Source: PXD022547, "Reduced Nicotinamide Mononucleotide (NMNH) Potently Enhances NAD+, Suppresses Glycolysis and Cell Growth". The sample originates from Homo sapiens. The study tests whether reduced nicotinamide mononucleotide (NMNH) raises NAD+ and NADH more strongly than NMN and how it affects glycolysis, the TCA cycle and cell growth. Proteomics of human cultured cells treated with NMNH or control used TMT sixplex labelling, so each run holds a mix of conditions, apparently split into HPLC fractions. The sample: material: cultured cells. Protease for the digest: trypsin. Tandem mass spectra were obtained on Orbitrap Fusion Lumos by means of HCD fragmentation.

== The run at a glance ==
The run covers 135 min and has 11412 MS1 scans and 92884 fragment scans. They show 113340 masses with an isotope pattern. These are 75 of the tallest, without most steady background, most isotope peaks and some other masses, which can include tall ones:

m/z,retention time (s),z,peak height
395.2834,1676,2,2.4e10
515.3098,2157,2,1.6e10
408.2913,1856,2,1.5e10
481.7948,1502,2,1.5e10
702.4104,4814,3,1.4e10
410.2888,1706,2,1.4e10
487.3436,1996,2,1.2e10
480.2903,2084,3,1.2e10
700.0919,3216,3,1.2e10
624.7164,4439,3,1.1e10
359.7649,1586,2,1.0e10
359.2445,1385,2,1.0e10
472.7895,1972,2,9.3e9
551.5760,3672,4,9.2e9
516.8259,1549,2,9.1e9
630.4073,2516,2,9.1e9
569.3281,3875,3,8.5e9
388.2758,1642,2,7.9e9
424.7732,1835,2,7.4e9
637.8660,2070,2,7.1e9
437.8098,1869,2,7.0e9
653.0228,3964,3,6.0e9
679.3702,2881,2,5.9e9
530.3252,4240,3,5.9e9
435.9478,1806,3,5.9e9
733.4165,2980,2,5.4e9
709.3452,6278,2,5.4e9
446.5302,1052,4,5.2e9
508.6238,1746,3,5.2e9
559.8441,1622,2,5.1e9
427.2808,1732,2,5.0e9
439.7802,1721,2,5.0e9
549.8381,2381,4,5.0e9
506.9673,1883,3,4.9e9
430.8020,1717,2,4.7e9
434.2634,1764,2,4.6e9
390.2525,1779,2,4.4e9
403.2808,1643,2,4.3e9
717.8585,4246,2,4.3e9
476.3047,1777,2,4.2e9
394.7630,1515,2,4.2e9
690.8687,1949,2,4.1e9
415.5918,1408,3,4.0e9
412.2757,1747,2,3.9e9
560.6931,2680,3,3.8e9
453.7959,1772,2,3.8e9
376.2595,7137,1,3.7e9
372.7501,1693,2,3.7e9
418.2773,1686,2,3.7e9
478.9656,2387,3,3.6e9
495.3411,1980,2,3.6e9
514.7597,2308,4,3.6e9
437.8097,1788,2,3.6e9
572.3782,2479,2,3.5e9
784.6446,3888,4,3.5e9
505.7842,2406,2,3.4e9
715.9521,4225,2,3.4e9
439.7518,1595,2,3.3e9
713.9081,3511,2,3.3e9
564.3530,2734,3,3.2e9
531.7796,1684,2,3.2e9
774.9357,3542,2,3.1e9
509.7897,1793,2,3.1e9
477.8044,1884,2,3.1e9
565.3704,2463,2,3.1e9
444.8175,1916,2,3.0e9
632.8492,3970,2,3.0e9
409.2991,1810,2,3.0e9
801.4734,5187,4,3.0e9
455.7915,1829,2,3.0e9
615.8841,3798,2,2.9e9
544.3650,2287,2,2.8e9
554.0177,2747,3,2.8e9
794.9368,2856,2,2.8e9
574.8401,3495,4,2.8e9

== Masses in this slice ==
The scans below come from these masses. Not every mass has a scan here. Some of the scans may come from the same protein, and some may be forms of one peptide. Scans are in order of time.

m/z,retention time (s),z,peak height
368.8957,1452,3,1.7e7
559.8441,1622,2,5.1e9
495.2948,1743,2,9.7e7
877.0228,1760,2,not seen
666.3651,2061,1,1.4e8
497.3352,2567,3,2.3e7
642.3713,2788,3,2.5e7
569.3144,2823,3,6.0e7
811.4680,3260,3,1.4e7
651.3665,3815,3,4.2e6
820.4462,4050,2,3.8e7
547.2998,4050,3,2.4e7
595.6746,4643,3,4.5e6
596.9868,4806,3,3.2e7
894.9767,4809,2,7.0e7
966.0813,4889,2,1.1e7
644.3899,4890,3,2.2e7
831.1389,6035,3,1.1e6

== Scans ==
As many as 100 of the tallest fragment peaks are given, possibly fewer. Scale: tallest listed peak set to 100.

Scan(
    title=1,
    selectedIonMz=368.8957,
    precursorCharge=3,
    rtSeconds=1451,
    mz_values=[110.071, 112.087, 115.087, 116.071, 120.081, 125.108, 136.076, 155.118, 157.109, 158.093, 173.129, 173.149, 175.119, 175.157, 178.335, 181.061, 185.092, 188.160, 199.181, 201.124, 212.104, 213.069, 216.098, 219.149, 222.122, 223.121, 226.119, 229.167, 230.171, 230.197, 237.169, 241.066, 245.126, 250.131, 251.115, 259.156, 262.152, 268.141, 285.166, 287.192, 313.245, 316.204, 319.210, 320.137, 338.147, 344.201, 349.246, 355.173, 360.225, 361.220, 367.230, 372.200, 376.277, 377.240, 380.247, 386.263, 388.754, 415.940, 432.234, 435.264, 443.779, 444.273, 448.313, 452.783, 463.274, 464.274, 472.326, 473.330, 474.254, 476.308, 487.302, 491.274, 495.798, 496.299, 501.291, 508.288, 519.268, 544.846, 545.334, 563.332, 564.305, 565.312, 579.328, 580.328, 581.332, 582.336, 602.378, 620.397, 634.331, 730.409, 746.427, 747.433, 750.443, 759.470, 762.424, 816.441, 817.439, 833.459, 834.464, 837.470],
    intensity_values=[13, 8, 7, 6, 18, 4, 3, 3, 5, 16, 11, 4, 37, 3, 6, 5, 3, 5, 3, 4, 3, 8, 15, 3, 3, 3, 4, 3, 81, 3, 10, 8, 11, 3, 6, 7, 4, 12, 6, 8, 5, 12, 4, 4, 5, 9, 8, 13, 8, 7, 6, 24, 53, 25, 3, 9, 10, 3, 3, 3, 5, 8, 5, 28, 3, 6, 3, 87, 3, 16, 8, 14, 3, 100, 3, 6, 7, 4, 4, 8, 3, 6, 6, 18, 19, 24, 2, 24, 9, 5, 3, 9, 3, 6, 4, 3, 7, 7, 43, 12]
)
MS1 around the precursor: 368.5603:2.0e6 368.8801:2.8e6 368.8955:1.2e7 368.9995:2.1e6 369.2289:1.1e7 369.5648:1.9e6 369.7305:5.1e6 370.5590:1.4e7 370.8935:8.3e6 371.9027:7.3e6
Possible sequences:
* LSQRFPK[+229.1629], probability 99%
Protein: Albumin (ALB, P02768)
Fragment ions: 376.28 (y1 +K[+229.1629]), 473.33 (y2 +P), 237.17 (y2(2+)), 620.40 (y3 +F), 388.75 (y4(2+) +R), 452.78 (y5(2+) +Q), 496.30 (y6(2+) +S), 201.12 (b2 +LS), 759.47 (y4-NH3), 444.27 (y5-NH3(2+)), 173.13 (a2), 372.20 (internal SQR), 432.23 (internal QRF), 519.27 (internal SQRF), 112.09 (immonium R-NH3), 120.08 (immonium F), 230.17 (tag ion)

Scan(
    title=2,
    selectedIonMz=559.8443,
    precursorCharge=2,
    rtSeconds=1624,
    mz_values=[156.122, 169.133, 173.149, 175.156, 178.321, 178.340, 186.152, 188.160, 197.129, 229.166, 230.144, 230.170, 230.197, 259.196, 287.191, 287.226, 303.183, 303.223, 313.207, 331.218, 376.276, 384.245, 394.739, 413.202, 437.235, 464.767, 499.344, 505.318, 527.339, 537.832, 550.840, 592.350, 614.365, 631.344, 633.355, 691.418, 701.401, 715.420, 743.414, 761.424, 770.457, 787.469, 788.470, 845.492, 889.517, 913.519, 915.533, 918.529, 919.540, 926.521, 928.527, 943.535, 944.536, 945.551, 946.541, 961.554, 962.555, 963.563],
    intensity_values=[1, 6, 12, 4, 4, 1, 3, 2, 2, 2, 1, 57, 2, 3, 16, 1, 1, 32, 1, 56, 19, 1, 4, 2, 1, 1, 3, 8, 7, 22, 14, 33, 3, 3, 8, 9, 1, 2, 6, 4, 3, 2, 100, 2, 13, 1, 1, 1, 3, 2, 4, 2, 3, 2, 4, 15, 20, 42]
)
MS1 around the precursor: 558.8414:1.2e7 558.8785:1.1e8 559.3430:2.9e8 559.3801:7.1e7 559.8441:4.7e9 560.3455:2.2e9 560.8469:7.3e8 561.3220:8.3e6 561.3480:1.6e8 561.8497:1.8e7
Possible sequences: no confident match

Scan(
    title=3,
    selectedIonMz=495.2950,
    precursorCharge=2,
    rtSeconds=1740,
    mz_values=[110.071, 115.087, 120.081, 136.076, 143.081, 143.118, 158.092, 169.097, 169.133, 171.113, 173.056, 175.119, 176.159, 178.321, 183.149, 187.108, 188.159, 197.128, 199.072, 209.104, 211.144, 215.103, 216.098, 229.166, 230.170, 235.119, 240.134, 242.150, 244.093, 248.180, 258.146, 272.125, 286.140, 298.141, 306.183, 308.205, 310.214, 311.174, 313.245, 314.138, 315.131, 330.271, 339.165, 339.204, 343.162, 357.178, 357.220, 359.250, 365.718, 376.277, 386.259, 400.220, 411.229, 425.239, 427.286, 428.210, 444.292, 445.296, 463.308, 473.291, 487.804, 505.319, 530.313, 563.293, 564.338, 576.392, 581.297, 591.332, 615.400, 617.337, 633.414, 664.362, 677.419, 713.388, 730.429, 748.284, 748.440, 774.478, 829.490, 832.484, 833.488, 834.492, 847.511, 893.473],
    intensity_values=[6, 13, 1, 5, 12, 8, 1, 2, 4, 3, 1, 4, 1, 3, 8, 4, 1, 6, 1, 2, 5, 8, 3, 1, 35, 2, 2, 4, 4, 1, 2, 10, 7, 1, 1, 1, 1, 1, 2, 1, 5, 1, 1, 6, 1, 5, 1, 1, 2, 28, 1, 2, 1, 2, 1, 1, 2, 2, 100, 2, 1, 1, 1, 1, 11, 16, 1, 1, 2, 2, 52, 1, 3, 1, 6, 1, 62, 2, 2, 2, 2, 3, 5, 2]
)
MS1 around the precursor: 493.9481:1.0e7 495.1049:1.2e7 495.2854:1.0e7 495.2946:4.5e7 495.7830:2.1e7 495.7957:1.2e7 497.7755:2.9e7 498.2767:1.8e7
Possible sequences:
* AAVDGLSK[+229.1629], probability 99%
Protein: Aminoacyl tRNA synthase complex-interacting multifunctional protein 2 (AIMP2, Q13155)
Fragment ions: 376.28 (y1 +K[+229.1629]), 463.31 (y2 +S), 576.39 (y3 +L), 633.41 (y4 +G), 748.44 (y5 +D), 847.51 (y6 +V), 143.08 (b2 +AA), 242.15 (b3 +V), 357.18 (b4 +D), 359.25 (y1-NH3), 445.30 (y2-H2O), 615.40 (y4-H2O), 308.21 (y4-H2O(2+)), 730.43 (y5-H2O), 365.72 (y5-H2O(2+)), 829.49 (y6-H2O), 339.17 (b4-H2O), 115.09 (a2), 143.12 (internal AV-CO), 171.11 (internal AV), 173.06 (internal DG), 187.11 (internal VD-CO), 215.10 (internal VD), 240.13 (internal GLS-H2O), 258.15 (internal GLS), 272.13 (internal VDG), 286.14 (internal AVD), 343.16 (internal AVDG), 230.17 (tag ion)

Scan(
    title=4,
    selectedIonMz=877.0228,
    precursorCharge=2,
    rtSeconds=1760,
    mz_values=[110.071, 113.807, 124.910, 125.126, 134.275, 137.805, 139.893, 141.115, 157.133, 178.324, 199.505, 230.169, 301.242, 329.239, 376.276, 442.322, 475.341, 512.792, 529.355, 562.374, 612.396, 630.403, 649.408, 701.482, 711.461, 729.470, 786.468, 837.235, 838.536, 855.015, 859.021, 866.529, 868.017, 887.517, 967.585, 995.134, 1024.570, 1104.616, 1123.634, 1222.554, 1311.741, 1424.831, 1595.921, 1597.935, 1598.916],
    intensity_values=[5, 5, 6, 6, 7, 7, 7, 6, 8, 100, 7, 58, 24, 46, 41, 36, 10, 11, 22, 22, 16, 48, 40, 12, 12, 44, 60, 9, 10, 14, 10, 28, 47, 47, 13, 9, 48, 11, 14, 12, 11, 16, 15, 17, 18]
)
Possible sequences:
* [+229.1629]-VLSTVHTHSSVK[+229.1629], probability 99%
Protein: Aminoacyl tRNA synthase complex-interacting multifunctional protein 2 (AIMP2, Q13155)
Fragment ions: 376.28 (y1 +K[+229.1629]), 475.34 (y2 +V), 562.37 (y3 +S), 649.41 (y4 +S), 786.47 (y5 +H), 887.52 (y6 +T), 1024.57 (y7 +H), 512.79 (y7(2+)), 1123.63 (y8 +V), 329.24 (b1 +[+229.1629]-V), 442.32 (b2 +L), 529.36 (b3 +S), 630.40 (b4 +T), 729.47 (b5 +V), 866.53 (b6 +H), 967.59 (b7 +T), 612.40 (b4-H2O), 711.46 (b5-H2O), 301.24 (a1), 838.54 (a6), 868.02 (prec-H2O(2+)), 110.07 (immonium H), 230.17 (tag ion)

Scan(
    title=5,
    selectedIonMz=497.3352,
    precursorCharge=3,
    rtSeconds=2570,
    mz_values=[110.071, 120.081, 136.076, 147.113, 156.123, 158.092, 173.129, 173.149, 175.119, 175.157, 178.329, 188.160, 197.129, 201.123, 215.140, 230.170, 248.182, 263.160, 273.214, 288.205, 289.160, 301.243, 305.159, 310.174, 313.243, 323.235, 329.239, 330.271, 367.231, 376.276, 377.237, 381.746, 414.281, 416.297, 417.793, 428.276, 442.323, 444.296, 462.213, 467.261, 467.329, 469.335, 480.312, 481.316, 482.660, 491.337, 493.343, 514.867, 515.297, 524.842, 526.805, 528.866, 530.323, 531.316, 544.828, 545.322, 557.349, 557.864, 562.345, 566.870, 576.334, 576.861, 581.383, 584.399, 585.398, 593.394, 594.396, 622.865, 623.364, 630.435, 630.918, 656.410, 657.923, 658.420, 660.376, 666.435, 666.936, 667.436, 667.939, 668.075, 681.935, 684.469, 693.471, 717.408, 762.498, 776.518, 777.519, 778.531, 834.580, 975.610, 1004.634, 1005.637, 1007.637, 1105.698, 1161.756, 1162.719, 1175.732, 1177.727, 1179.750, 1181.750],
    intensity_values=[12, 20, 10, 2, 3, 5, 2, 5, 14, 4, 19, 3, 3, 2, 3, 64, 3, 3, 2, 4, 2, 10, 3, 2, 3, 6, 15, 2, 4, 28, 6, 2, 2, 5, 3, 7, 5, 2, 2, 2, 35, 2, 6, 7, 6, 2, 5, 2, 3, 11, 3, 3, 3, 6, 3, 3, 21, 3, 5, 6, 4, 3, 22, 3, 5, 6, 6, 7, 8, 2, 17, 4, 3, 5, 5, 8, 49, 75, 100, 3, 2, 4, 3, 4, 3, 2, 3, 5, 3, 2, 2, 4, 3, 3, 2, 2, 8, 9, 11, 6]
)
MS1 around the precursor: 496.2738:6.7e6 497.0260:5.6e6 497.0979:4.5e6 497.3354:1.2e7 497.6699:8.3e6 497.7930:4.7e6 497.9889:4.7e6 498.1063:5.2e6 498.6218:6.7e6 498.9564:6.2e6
Possible sequences:
* [+229.1629]-VLDVTK[+229.1629]K[+229.1629], probability 95%
Protein: Dehydrogenase/reductase SDR family member 6 (BDH2, Q9BUT1) (or a close relative)
Fragment ions: 376.28 (y1 +K[+229.1629]), 834.58 (y3 +TK[+229.1629]), 417.79 (y3(2+)), 467.33 (y4(2+) +V), 524.84 (y5(2+) +D), 1161.76 (y6 +L), 581.38 (y6(2+)), 329.24 (b1 +[+229.1629]-V), 442.32 (b2 +L), 557.35 (b3 +D), 656.41 (b4 +V), 557.86 (b6(2+) +TK[+229.1629]), 301.24 (a1), 491.34 (prec-H2O(3+)), 230.17 (tag ion)

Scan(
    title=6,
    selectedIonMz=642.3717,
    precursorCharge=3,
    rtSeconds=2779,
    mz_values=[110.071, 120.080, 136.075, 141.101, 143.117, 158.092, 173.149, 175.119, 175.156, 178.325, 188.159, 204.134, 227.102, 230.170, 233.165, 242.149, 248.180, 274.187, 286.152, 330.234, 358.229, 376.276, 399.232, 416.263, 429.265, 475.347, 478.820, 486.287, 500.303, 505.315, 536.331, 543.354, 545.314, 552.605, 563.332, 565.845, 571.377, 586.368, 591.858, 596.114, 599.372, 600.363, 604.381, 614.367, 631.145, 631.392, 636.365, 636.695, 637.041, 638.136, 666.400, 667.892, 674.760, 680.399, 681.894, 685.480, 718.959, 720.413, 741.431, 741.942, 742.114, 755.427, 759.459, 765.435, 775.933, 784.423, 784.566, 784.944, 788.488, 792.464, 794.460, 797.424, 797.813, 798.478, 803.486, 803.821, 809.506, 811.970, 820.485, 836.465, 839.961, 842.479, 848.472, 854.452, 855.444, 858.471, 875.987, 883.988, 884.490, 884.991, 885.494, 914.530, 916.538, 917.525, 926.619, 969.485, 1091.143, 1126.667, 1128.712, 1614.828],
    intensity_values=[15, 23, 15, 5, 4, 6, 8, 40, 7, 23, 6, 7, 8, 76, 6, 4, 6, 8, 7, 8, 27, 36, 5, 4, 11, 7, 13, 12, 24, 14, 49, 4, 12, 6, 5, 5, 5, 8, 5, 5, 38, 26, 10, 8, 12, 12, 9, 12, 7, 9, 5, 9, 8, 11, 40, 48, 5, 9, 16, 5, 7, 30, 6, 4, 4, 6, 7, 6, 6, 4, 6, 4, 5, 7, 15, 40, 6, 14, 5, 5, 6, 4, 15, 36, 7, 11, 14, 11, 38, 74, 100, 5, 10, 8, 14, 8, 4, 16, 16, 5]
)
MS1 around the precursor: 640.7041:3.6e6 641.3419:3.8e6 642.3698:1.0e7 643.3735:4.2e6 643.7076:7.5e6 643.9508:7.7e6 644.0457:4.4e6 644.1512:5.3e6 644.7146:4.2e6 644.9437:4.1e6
Possible sequences:
* [+229.1629]-QQLK[+229.1629]DQYFLQR, probability 99%
Protein: Serine/threonine-protein kinase 10 (STK10, O94804)
Fragment ions: 175.12 (y1 +R), 416.26 (y3 +LQ), 563.33 (y4 +F), 854.45 (y6 +QY), 969.49 (y7 +D), 720.41 (y9(2+) +LK[+229.1629]), 358.23 (b1 +[+229.1629]-Q), 486.29 (b2 +Q), 599.37 (b3 +L), 478.82 (b4(2+) +K[+229.1629]), 536.33 (b5(2+) +D), 600.36 (b6(2+) +Q), 681.89 (b7(2+) +Y), 755.43 (b8(2+) +F), 811.97 (b9(2+) +L), 875.99 (b10(2+) +Q), 158.09 (y1-NH3), 286.15 (y2-NH3), 399.23 (y3-NH3), 775.93 (y10-NH3(2+)), 330.23 (a1), 571.38 (a3), 636.37 (prec-H2O(3+)), 636.70 (prec-NH3(3+)), 120.08 (immonium F), 136.08 (immonium Y), 230.17 (tag ion)

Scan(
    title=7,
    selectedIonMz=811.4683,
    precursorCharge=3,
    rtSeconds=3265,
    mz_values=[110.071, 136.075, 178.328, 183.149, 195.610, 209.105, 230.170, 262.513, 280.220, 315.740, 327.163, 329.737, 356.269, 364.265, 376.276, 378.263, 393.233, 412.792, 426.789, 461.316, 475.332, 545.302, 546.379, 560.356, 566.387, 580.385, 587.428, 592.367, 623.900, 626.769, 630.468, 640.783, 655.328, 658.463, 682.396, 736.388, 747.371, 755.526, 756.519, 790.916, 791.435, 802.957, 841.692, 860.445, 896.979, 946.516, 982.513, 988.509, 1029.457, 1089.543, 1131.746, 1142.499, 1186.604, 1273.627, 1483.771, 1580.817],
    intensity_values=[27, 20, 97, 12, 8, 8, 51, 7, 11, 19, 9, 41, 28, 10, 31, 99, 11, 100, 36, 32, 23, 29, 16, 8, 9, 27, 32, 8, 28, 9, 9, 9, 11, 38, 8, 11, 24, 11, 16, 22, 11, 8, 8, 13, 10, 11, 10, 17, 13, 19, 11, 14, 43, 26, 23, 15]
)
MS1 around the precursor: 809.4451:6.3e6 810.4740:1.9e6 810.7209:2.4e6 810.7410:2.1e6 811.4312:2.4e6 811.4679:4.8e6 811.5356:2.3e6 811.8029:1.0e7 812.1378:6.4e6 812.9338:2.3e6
Possible sequences:
* [+229.1629]-K[+229.1629]APPPPISPTQLSDVSSPR, probability 99%
Protein: Ankycorbin (RAI14, Q9P0K7)
Fragment ions: 545.30 (y5), 747.37 (y7 +SD), 860.45 (y8 +L), 988.51 (y9 +Q), 1089.54 (y10 +T), 1186.60 (y11 +P), 1273.63 (y12 +S), 1483.77 (y14 +PI), 1580.82 (y15 +P), 790.92 (y15(2+)), 587.43 (b1 +[+229.1629]-K[+229.1629]), 658.46 (b2 +A), 329.74 (b2(2+)), 755.53 (b3 +P), 378.26 (b3(2+)), 426.79 (b4(2+) +P), 580.39 (b7(2+) +PPI), 623.90 (b8(2+) +S), 630.47 (a2), 327.16 (internal PTQ), 230.17 (tag ion)

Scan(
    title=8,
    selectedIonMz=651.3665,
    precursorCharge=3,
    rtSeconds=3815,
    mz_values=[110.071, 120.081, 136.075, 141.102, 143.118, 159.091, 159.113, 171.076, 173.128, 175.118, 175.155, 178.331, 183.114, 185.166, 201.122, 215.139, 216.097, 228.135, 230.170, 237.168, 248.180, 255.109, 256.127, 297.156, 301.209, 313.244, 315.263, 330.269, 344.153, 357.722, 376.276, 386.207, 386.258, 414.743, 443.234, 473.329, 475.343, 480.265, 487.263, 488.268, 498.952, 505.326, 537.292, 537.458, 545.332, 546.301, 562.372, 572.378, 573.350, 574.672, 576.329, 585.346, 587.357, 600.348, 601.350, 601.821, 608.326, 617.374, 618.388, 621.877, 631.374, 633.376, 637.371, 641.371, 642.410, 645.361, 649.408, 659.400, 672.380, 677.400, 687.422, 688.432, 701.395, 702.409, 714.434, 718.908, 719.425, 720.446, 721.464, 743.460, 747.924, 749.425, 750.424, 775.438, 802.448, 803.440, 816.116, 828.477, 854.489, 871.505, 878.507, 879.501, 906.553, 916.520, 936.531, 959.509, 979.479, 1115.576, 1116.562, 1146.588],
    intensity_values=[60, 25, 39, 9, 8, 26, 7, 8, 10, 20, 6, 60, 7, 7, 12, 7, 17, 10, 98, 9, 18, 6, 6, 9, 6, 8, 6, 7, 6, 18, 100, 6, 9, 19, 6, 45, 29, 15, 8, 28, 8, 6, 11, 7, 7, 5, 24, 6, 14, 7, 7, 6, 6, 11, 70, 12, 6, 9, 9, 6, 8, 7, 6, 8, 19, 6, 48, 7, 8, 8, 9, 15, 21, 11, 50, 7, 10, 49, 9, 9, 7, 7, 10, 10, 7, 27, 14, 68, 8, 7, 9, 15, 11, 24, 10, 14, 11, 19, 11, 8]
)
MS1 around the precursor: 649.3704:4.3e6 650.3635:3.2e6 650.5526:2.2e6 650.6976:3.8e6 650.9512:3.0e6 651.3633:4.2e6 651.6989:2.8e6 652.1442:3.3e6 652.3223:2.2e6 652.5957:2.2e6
Possible sequences:
* [+229.1629]-SGNIINMSSVASSVK[+229.1629], probability 99%
Protein: Dehydrogenase/reductase SDR family member 6 (BDH2, Q9BUT1)
Fragment ions: 376.28 (y1 +K[+229.1629]), 475.34 (y2 +V), 562.37 (y3 +S), 649.41 (y4 +S), 720.45 (y5 +A), 906.55 (y7 +SV), 488.27 (b3 +[+229.1629]-SGN), 601.35 (b4 +I), 714.43 (b5 +I), 828.48 (b6 +N), 959.51 (b7 +M), 1115.58 (b9-H2O), 1116.56 (b9-NH3), 645.36 (prec-H2O(3+)), 230.17 (tag ion)

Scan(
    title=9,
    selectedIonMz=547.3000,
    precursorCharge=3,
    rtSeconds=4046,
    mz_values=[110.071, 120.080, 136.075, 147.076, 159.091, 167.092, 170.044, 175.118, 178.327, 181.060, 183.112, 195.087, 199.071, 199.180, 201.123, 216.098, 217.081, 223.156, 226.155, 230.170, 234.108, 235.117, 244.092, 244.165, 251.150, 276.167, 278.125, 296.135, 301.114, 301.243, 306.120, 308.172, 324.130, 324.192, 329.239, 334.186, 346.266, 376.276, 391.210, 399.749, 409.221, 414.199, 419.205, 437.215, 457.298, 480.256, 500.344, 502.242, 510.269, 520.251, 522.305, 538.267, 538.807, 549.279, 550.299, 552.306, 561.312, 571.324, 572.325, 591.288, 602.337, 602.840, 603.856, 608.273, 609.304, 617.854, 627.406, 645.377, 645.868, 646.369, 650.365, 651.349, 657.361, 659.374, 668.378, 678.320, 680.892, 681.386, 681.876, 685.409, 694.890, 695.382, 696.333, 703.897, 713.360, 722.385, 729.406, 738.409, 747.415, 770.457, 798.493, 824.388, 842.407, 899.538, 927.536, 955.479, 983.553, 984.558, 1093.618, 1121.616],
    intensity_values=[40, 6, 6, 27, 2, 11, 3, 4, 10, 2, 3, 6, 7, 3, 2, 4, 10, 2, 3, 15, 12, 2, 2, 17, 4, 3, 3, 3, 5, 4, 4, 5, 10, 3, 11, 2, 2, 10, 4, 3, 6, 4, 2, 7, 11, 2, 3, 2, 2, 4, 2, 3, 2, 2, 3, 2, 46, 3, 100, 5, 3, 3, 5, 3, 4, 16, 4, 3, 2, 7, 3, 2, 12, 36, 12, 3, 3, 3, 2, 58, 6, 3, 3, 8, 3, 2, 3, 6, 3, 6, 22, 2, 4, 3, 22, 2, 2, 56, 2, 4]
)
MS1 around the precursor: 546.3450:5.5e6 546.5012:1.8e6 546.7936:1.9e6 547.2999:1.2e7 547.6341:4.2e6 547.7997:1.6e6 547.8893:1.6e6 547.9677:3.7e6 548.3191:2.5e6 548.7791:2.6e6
Possible sequences:
* [+229.1629]-VQDLIEGHLTASQ, probability 99%
Protein: Gem-associated protein 6 (GEMIN6, Q8WXD5)
Fragment ions: 147.08 (y1 +Q), 234.11 (y2 +S), 713.36 (y7), 842.41 (y8 +E), 955.48 (y9 +I), 329.24 (b1 +[+229.1629]-V), 457.30 (b2 +Q), 572.33 (b3 +D), 685.41 (b4 +L), 798.49 (b5 +I), 927.54 (b6 +E), 984.56 (b7 +G), 1121.62 (b8 +H), 561.31 (b8(2+)), 617.85 (b9(2+) +L), 668.38 (b10(2+) +T), 703.90 (b11(2+) +A), 747.42 (b12(2+) +S), 216.10 (y2-H2O), 217.08 (y2-NH3), 696.33 (y7-NH3), 824.39 (y8-H2O), 552.31 (b8-H2O(2+)), 659.37 (b10-H2O(2+)), 694.89 (b11-H2O(2+)), 695.38 (b11-NH3(2+)), 738.41 (b12-H2O(2+)), 301.24 (a1), 899.54 (a6), 1093.62 (a8), 167.09 (internal GH-CO), 195.09 (internal GH), 223.16 (internal HL-CO), 244.09 (internal QD), 251.15 (internal HL), 306.12 (internal EGH-H2O), 308.17 (internal GHL), 324.13 (internal EGH), 409.22 (internal GHLT), 437.22 (internal IEGH), 110.07 (immonium H), 230.17 (tag ion)

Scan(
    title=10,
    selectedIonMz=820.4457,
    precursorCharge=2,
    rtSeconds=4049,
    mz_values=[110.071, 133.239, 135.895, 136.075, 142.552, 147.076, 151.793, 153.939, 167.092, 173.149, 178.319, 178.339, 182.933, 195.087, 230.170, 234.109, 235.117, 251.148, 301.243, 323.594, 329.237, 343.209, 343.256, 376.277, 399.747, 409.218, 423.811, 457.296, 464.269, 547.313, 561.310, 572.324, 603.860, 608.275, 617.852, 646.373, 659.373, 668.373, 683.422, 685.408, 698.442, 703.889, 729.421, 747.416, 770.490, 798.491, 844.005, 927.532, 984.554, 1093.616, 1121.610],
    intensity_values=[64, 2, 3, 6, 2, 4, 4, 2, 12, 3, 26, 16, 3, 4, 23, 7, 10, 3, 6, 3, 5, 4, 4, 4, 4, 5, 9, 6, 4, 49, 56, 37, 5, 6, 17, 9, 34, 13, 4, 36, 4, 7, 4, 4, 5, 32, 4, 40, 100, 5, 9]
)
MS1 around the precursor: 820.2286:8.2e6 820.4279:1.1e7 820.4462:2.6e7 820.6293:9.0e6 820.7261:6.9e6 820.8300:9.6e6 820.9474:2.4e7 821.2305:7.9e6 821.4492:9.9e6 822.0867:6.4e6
The same neutral mass as scan 9, at another charge and at about the same time. Recurring here: scan 9's b8, b8(2+), b9(2+), b10(2+), b11(2+), b12(2+), y1 and y2.
Possible sequences:
* [+229.1629]-VQDLIEGHLTASQ, probability 99%
Protein: Gem-associated protein 6 (GEMIN6, Q8WXD5)
Fragment ions: 147.08 (y1 +Q), 234.11 (y2 +S), 329.24 (b1 +[+229.1629]-V), 457.30 (b2 +Q), 572.32 (b3 +D), 685.41 (b4 +L), 798.49 (b5 +I), 927.53 (b6 +E), 984.55 (b7 +G), 1121.61 (b8 +H), 561.31 (b8(2+)), 617.85 (b9(2+) +L), 668.37 (b10(2+) +T), 703.89 (b11(2+) +A), 747.42 (b12(2+) +S), 659.37 (b10-H2O(2+)), 301.24 (a1), 770.49 (a5), 1093.62 (a8), 167.09 (internal GH-CO), 195.09 (internal GH), 251.15 (internal HL), 409.22 (internal GHLT), 110.07 (immonium H), 230.17 (tag ion)

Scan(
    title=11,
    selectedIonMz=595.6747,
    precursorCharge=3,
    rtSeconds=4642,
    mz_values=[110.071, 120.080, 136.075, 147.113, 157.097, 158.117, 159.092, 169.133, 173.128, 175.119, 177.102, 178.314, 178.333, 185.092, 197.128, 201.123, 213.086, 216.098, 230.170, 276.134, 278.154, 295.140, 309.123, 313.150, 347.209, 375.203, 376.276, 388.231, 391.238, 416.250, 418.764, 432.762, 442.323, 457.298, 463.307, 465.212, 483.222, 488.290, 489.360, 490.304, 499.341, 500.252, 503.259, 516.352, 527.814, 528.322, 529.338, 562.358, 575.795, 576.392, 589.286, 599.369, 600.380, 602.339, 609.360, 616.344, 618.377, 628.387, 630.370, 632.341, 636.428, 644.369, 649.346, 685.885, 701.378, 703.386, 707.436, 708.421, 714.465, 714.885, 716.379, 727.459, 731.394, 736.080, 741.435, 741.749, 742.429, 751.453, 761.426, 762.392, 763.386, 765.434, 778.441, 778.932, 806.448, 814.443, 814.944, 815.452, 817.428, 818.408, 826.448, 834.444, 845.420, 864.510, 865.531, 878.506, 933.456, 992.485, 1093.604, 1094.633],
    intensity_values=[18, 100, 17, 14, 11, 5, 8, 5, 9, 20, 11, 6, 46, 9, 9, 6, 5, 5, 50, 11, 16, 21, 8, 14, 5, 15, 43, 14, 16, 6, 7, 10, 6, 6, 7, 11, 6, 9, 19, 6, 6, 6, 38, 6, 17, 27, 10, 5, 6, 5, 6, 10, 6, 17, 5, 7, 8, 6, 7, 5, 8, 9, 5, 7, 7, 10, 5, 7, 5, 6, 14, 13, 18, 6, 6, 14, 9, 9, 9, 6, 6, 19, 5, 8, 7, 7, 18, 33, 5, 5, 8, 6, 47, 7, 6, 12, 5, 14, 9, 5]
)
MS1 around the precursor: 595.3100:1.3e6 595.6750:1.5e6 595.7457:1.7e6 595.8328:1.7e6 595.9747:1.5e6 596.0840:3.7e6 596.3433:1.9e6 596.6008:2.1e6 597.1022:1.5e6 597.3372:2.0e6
Possible sequences:
* [+229.1629]-WSVEFRDFLK[+229.1629], probability 95%
Protein: Serine/threonine-protein kinase 10 (STK10, O94804)
Fragment ions: 376.28 (y1 +K[+229.1629]), 489.36 (y2 +L), 636.43 (y3 +F), 751.45 (y4 +D), 527.81 (y6(2+) +FR), 416.25 (b1 +[+229.1629]-W), 731.39 (b4 +SVE), 120.08 (immonium F), 159.09 (immonium W), 230.17 (tag ion)

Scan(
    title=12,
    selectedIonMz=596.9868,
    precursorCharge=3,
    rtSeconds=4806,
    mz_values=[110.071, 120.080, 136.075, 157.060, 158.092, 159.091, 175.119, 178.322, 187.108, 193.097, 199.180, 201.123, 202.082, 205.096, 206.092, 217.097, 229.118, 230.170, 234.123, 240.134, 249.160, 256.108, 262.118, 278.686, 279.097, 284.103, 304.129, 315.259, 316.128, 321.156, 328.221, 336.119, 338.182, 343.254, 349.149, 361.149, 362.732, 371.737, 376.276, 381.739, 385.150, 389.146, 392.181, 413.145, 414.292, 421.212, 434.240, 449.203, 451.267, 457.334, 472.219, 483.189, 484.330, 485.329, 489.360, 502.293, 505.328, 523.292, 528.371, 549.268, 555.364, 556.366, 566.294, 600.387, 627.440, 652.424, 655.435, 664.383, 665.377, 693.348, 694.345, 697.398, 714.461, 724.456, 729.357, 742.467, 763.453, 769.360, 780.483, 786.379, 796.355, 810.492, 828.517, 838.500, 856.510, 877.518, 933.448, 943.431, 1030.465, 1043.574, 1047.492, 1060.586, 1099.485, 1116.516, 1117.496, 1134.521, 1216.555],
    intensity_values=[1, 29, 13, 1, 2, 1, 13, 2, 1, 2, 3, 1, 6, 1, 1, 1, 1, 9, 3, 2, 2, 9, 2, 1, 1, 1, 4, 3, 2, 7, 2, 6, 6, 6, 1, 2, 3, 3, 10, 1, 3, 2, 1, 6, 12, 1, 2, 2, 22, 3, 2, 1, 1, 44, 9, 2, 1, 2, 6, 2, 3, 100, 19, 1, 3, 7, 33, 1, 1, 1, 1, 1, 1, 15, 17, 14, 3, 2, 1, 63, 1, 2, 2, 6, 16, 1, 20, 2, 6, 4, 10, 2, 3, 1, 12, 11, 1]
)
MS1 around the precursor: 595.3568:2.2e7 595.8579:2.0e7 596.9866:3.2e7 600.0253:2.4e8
Possible sequences:
* [+229.1629]-LAAAVSNFGYDLYR, probability 99%
Protein: Pigment epithelium-derived factor (SERPINF1, Q95121, Bos taurus), a common contaminant
Fragment ions: 175.12 (y1 +R), 338.18 (y2 +Y), 451.27 (y3 +L), 566.29 (y4 +D), 729.36 (y5 +Y), 786.38 (y6 +G), 933.45 (y7 +F), 1047.49 (y8 +N), 1134.52 (y9 +S), 343.25 (b1 +[+229.1629]-L), 414.29 (b2 +A), 485.33 (b3 +A), 556.37 (b4 +A), 655.44 (b5 +V), 742.47 (b6 +S), 856.51 (b7 +N), 158.09 (y1-NH3), 321.16 (y2-NH3), 434.24 (y3-NH3), 549.27 (y4-NH3), 769.36 (y6-NH3), 1030.47 (y8-NH3), 1116.52 (y9-H2O), 1117.50 (y9-NH3), 1216.56 (y10-NH3), 724.46 (b6-H2O), 838.50 (b7-H2O), 1043.57 (b9-NH3), 315.26 (a1), 457.33 (a3), 528.37 (a4), 627.44 (a5), 828.52 (a7), 187.11 (internal VS), 201.12 (internal DL-CO), 202.08 (internal SN), 205.10 (internal FG), 229.12 (internal DL), 234.12 (internal NF-CO), 262.12 (internal NF), 279.10 (internal YD), 336.12 (internal GYD), 349.15 (internal SNF), 392.18 (internal YDL), 449.20 (internal GYDL), 483.19 (internal FGYD), 120.08 (immonium F), 136.08 (immonium Y), 230.17 (tag ion)

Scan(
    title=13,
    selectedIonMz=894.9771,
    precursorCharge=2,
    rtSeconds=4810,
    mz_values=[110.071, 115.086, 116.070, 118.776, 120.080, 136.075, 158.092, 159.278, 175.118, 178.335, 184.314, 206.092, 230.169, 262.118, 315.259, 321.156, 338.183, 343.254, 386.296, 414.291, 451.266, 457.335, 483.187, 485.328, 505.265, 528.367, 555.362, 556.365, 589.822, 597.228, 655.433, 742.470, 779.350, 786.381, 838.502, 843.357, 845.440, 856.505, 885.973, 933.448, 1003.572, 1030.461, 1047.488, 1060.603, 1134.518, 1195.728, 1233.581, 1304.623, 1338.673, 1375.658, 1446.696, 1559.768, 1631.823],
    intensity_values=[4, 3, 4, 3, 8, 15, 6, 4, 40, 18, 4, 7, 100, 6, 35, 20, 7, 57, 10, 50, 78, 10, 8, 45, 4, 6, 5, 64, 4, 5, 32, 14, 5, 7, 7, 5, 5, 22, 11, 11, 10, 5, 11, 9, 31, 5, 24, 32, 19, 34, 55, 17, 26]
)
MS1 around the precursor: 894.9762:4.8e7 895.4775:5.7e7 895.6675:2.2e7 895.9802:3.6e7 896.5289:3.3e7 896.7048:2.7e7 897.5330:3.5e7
The same neutral mass as scan 12, at another charge and at about the same time. Shared peaks include that scan's b7, y1, y2, y3, y6, y7, y8 and y9.
Possible sequences:
* [+229.1629]-LAAAVSNFGYDLYR, probability 99%
Protein: Pigment epithelium-derived factor (SERPINF1, Q95121, Bos taurus), a common contaminant
Fragment ions: 175.12 (y1 +R), 338.18 (y2 +Y), 451.27 (y3 +L), 786.38 (y6 +GYD), 933.45 (y7 +F), 1047.49 (y8 +N), 1134.52 (y9 +S), 1233.58 (y10 +V), 1304.62 (y11 +A), 1375.66 (y12 +A), 1446.70 (y13 +A), 343.25 (b1 +[+229.1629]-L), 414.29 (b2 +A), 485.33 (b3 +A), 556.37 (b4 +A), 655.43 (b5 +V), 742.47 (b6 +S), 856.51 (b7 +N), 1003.57 (b8 +F), 1060.60 (b9 +G), 1338.67 (b11 +YD), 158.09 (y1-NH3), 321.16 (y2-NH3), 1030.46 (y8-NH3), 838.50 (b7-H2O), 315.26 (a1), 386.30 (a2), 457.34 (a3), 528.37 (a4), 885.97 (prec-H2O(2+)), 262.12 (internal NF), 483.19 (internal FGYD), 120.08 (immonium F), 136.08 (immonium Y), 230.17 (tag ion)

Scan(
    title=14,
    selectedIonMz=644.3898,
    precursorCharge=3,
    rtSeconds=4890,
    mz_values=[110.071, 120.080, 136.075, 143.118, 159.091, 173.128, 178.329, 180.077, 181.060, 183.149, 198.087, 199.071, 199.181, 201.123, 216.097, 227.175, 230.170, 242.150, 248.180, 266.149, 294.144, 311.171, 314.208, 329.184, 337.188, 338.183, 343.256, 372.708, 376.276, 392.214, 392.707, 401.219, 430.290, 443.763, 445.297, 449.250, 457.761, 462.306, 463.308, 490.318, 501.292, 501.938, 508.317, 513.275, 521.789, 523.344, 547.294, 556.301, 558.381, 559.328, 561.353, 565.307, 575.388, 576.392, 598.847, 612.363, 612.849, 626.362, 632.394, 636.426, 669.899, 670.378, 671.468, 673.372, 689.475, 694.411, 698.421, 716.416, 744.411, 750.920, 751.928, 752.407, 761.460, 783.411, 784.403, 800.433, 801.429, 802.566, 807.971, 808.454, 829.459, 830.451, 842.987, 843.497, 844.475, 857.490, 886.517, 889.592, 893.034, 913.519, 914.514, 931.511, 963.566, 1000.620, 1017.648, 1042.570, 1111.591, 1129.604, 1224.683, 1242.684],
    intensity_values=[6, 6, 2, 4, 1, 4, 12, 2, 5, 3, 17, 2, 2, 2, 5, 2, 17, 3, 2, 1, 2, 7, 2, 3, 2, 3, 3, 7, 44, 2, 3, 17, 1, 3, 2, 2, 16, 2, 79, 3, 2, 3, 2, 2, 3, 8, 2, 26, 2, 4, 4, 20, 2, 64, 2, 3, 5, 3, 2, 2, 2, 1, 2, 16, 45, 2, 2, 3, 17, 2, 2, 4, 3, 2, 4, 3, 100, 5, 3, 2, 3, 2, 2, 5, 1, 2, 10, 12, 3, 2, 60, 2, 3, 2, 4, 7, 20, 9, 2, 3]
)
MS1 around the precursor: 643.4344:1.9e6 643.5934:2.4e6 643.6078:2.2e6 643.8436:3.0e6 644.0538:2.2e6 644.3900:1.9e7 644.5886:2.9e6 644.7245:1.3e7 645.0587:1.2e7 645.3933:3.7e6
Possible sequences:
* [+229.1629]-LSENAGIQSLLLSK[+229.1629], probability 99%
Protein: Ankycorbin (RAI14, Q9P0K7)
Fragment ions: 376.28 (y1 +K[+229.1629]), 463.31 (y2 +S), 576.39 (y3 +L), 689.48 (y4 +L), 802.57 (y5 +L), 889.59 (y6 +S), 445.30 (y6(2+)), 1017.65 (y7 +Q), 343.26 (b1 +[+229.1629]-L), 430.29 (b2 +S), 559.33 (b3 +E), 673.37 (b4 +N), 744.41 (b5 +A), 801.43 (b6 +G), 914.51 (b7 +I), 1042.57 (b8 +Q), 1129.60 (b9 +S), 1242.68 (b10 +L), 558.38 (y3-H2O), 671.47 (y4-H2O), 1000.62 (y7-NH3), 784.40 (b6-NH3), 1111.59 (b9-H2O), 1224.68 (b10-H2O), 716.42 (a5), 886.52 (a7), 173.13 (internal SL-CO), 198.09 (internal QS-H2O), 199.18 (internal LL-CO), 201.12 (internal SL), 216.10 (internal QS), 227.18 (internal LL), 242.15 (internal IQ), 311.17 (internal IQS-H2O), 314.21 (internal SLL), 329.18 (internal IQS), 230.17 (tag ion)

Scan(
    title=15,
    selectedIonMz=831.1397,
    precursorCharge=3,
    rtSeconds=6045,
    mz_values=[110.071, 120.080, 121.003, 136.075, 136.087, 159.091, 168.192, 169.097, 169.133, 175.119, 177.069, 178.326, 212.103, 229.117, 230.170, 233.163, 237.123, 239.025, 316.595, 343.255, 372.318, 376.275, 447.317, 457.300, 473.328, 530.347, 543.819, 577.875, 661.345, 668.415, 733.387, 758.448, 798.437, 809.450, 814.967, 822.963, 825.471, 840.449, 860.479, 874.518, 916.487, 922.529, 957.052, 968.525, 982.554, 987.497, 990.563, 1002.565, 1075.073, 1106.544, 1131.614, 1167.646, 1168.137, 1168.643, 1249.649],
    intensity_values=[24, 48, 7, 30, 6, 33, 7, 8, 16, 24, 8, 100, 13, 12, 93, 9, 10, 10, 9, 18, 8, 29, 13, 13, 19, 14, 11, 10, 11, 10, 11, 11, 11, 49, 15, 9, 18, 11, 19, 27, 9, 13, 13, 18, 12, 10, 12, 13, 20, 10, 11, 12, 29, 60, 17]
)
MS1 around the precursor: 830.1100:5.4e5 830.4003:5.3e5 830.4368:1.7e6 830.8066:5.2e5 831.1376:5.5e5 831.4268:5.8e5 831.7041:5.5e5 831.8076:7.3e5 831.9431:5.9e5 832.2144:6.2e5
Possible sequences:
* [+229.1629]-INVSEIK[+229.1629]MEDILC[+57.0215]VLTR, probability 99%
Protein: ATP-dependent DNA helicase DDX31 (DDX31, Q9H8H2)
Fragment ions: 175.12 (y1 +R), 874.52 (y7), 1249.65 (y10 +MED), 860.48 (y12(2+) +IK[+229.1629]), 968.53 (y14(2+) +SE), 1075.07 (y16(2+) +NV), 343.26 (b1 +[+229.1629]-I), 457.30 (b2 +N), 809.45 (b10(2+)), 922.53 (b12(2+) +IL), 1002.57 (b13(2+) +C[+57.0215]), 916.49 (y13-NH3(2+)), 825.47 (prec-NH3(3+)), 230.17 (tag ion)

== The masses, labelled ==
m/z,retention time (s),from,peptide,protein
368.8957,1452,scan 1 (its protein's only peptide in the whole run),LSQRFPK[+229.1629],ALB (rests on one peptide)
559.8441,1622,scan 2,unlabelled,-
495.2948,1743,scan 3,AAVDGLSK[+229.1629],AIMP2
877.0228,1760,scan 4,[+229.1629]-VLSTVHTHSSVK[+229.1629],AIMP2
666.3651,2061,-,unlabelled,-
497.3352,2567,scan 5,[+229.1629]-VLDVTK[+229.1629]K[+229.1629],BDH2 (or a close relative)
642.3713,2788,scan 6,[+229.1629]-QQLK[+229.1629]DQYFLQR,STK10
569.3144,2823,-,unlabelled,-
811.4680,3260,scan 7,[+229.1629]-K[+229.1629]APPPPISPTQLSDVSSPR,RAI14
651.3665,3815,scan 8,[+229.1629]-SGNIINMSSVASSVK[+229.1629],BDH2
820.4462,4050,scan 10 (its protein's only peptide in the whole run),[+229.1629]-VQDLIEGHLTASQ,GEMIN6 (rests on one peptide)
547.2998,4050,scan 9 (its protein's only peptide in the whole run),[+229.1629]-VQDLIEGHLTASQ,GEMIN6 (rests on one peptide)
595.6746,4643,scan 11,[+229.1629]-WSVEFRDFLK[+229.1629],STK10
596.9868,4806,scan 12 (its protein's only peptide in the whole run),[+229.1629]-LAAAVSNFGYDLYR,"SERPINF1 of Bos taurus, a contaminant (rests on one peptide)"
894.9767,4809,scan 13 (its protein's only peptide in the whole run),[+229.1629]-LAAAVSNFGYDLYR,"SERPINF1 of Bos taurus, a contaminant (rests on one peptide)"
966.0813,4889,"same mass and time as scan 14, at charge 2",[+229.1629]-LSENAGIQSLLLSK[+229.1629],RAI14
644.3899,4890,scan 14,[+229.1629]-LSENAGIQSLLLSK[+229.1629],RAI14
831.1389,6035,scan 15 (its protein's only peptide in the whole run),[+229.1629]-INVSEIK[+229.1629]MEDILC[+57.0215]VLTR,DDX31 (rests on one peptide)

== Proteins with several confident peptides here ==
- Scans 3 and 4: 2 peptides of Aminoacyl tRNA synthase complex-interacting multifunctional protein 2 (AIMP2, Q13155). These scans cover residues 71-78 and 148-159 of its 320 residues.
- Scans 5 and 8: 2 peptides of Dehydrogenase/reductase SDR family member 6 (BDH2, Q9BUT1). These scans cover residues 56-62 and 125-139 of its 245 residues. 1 of the peptides could also come from a close relative.
- Scans 6 and 11: 2 peptides of Serine/threonine-protein kinase 10 (STK10, O94804). These scans cover residues 263-272 and 760-770 of its 968 residues.
- Scans 7 and 14: 2 peptides of Ankycorbin (RAI14, Q9P0K7). These scans cover residues 227-240 and 274-292 of its 980 residues.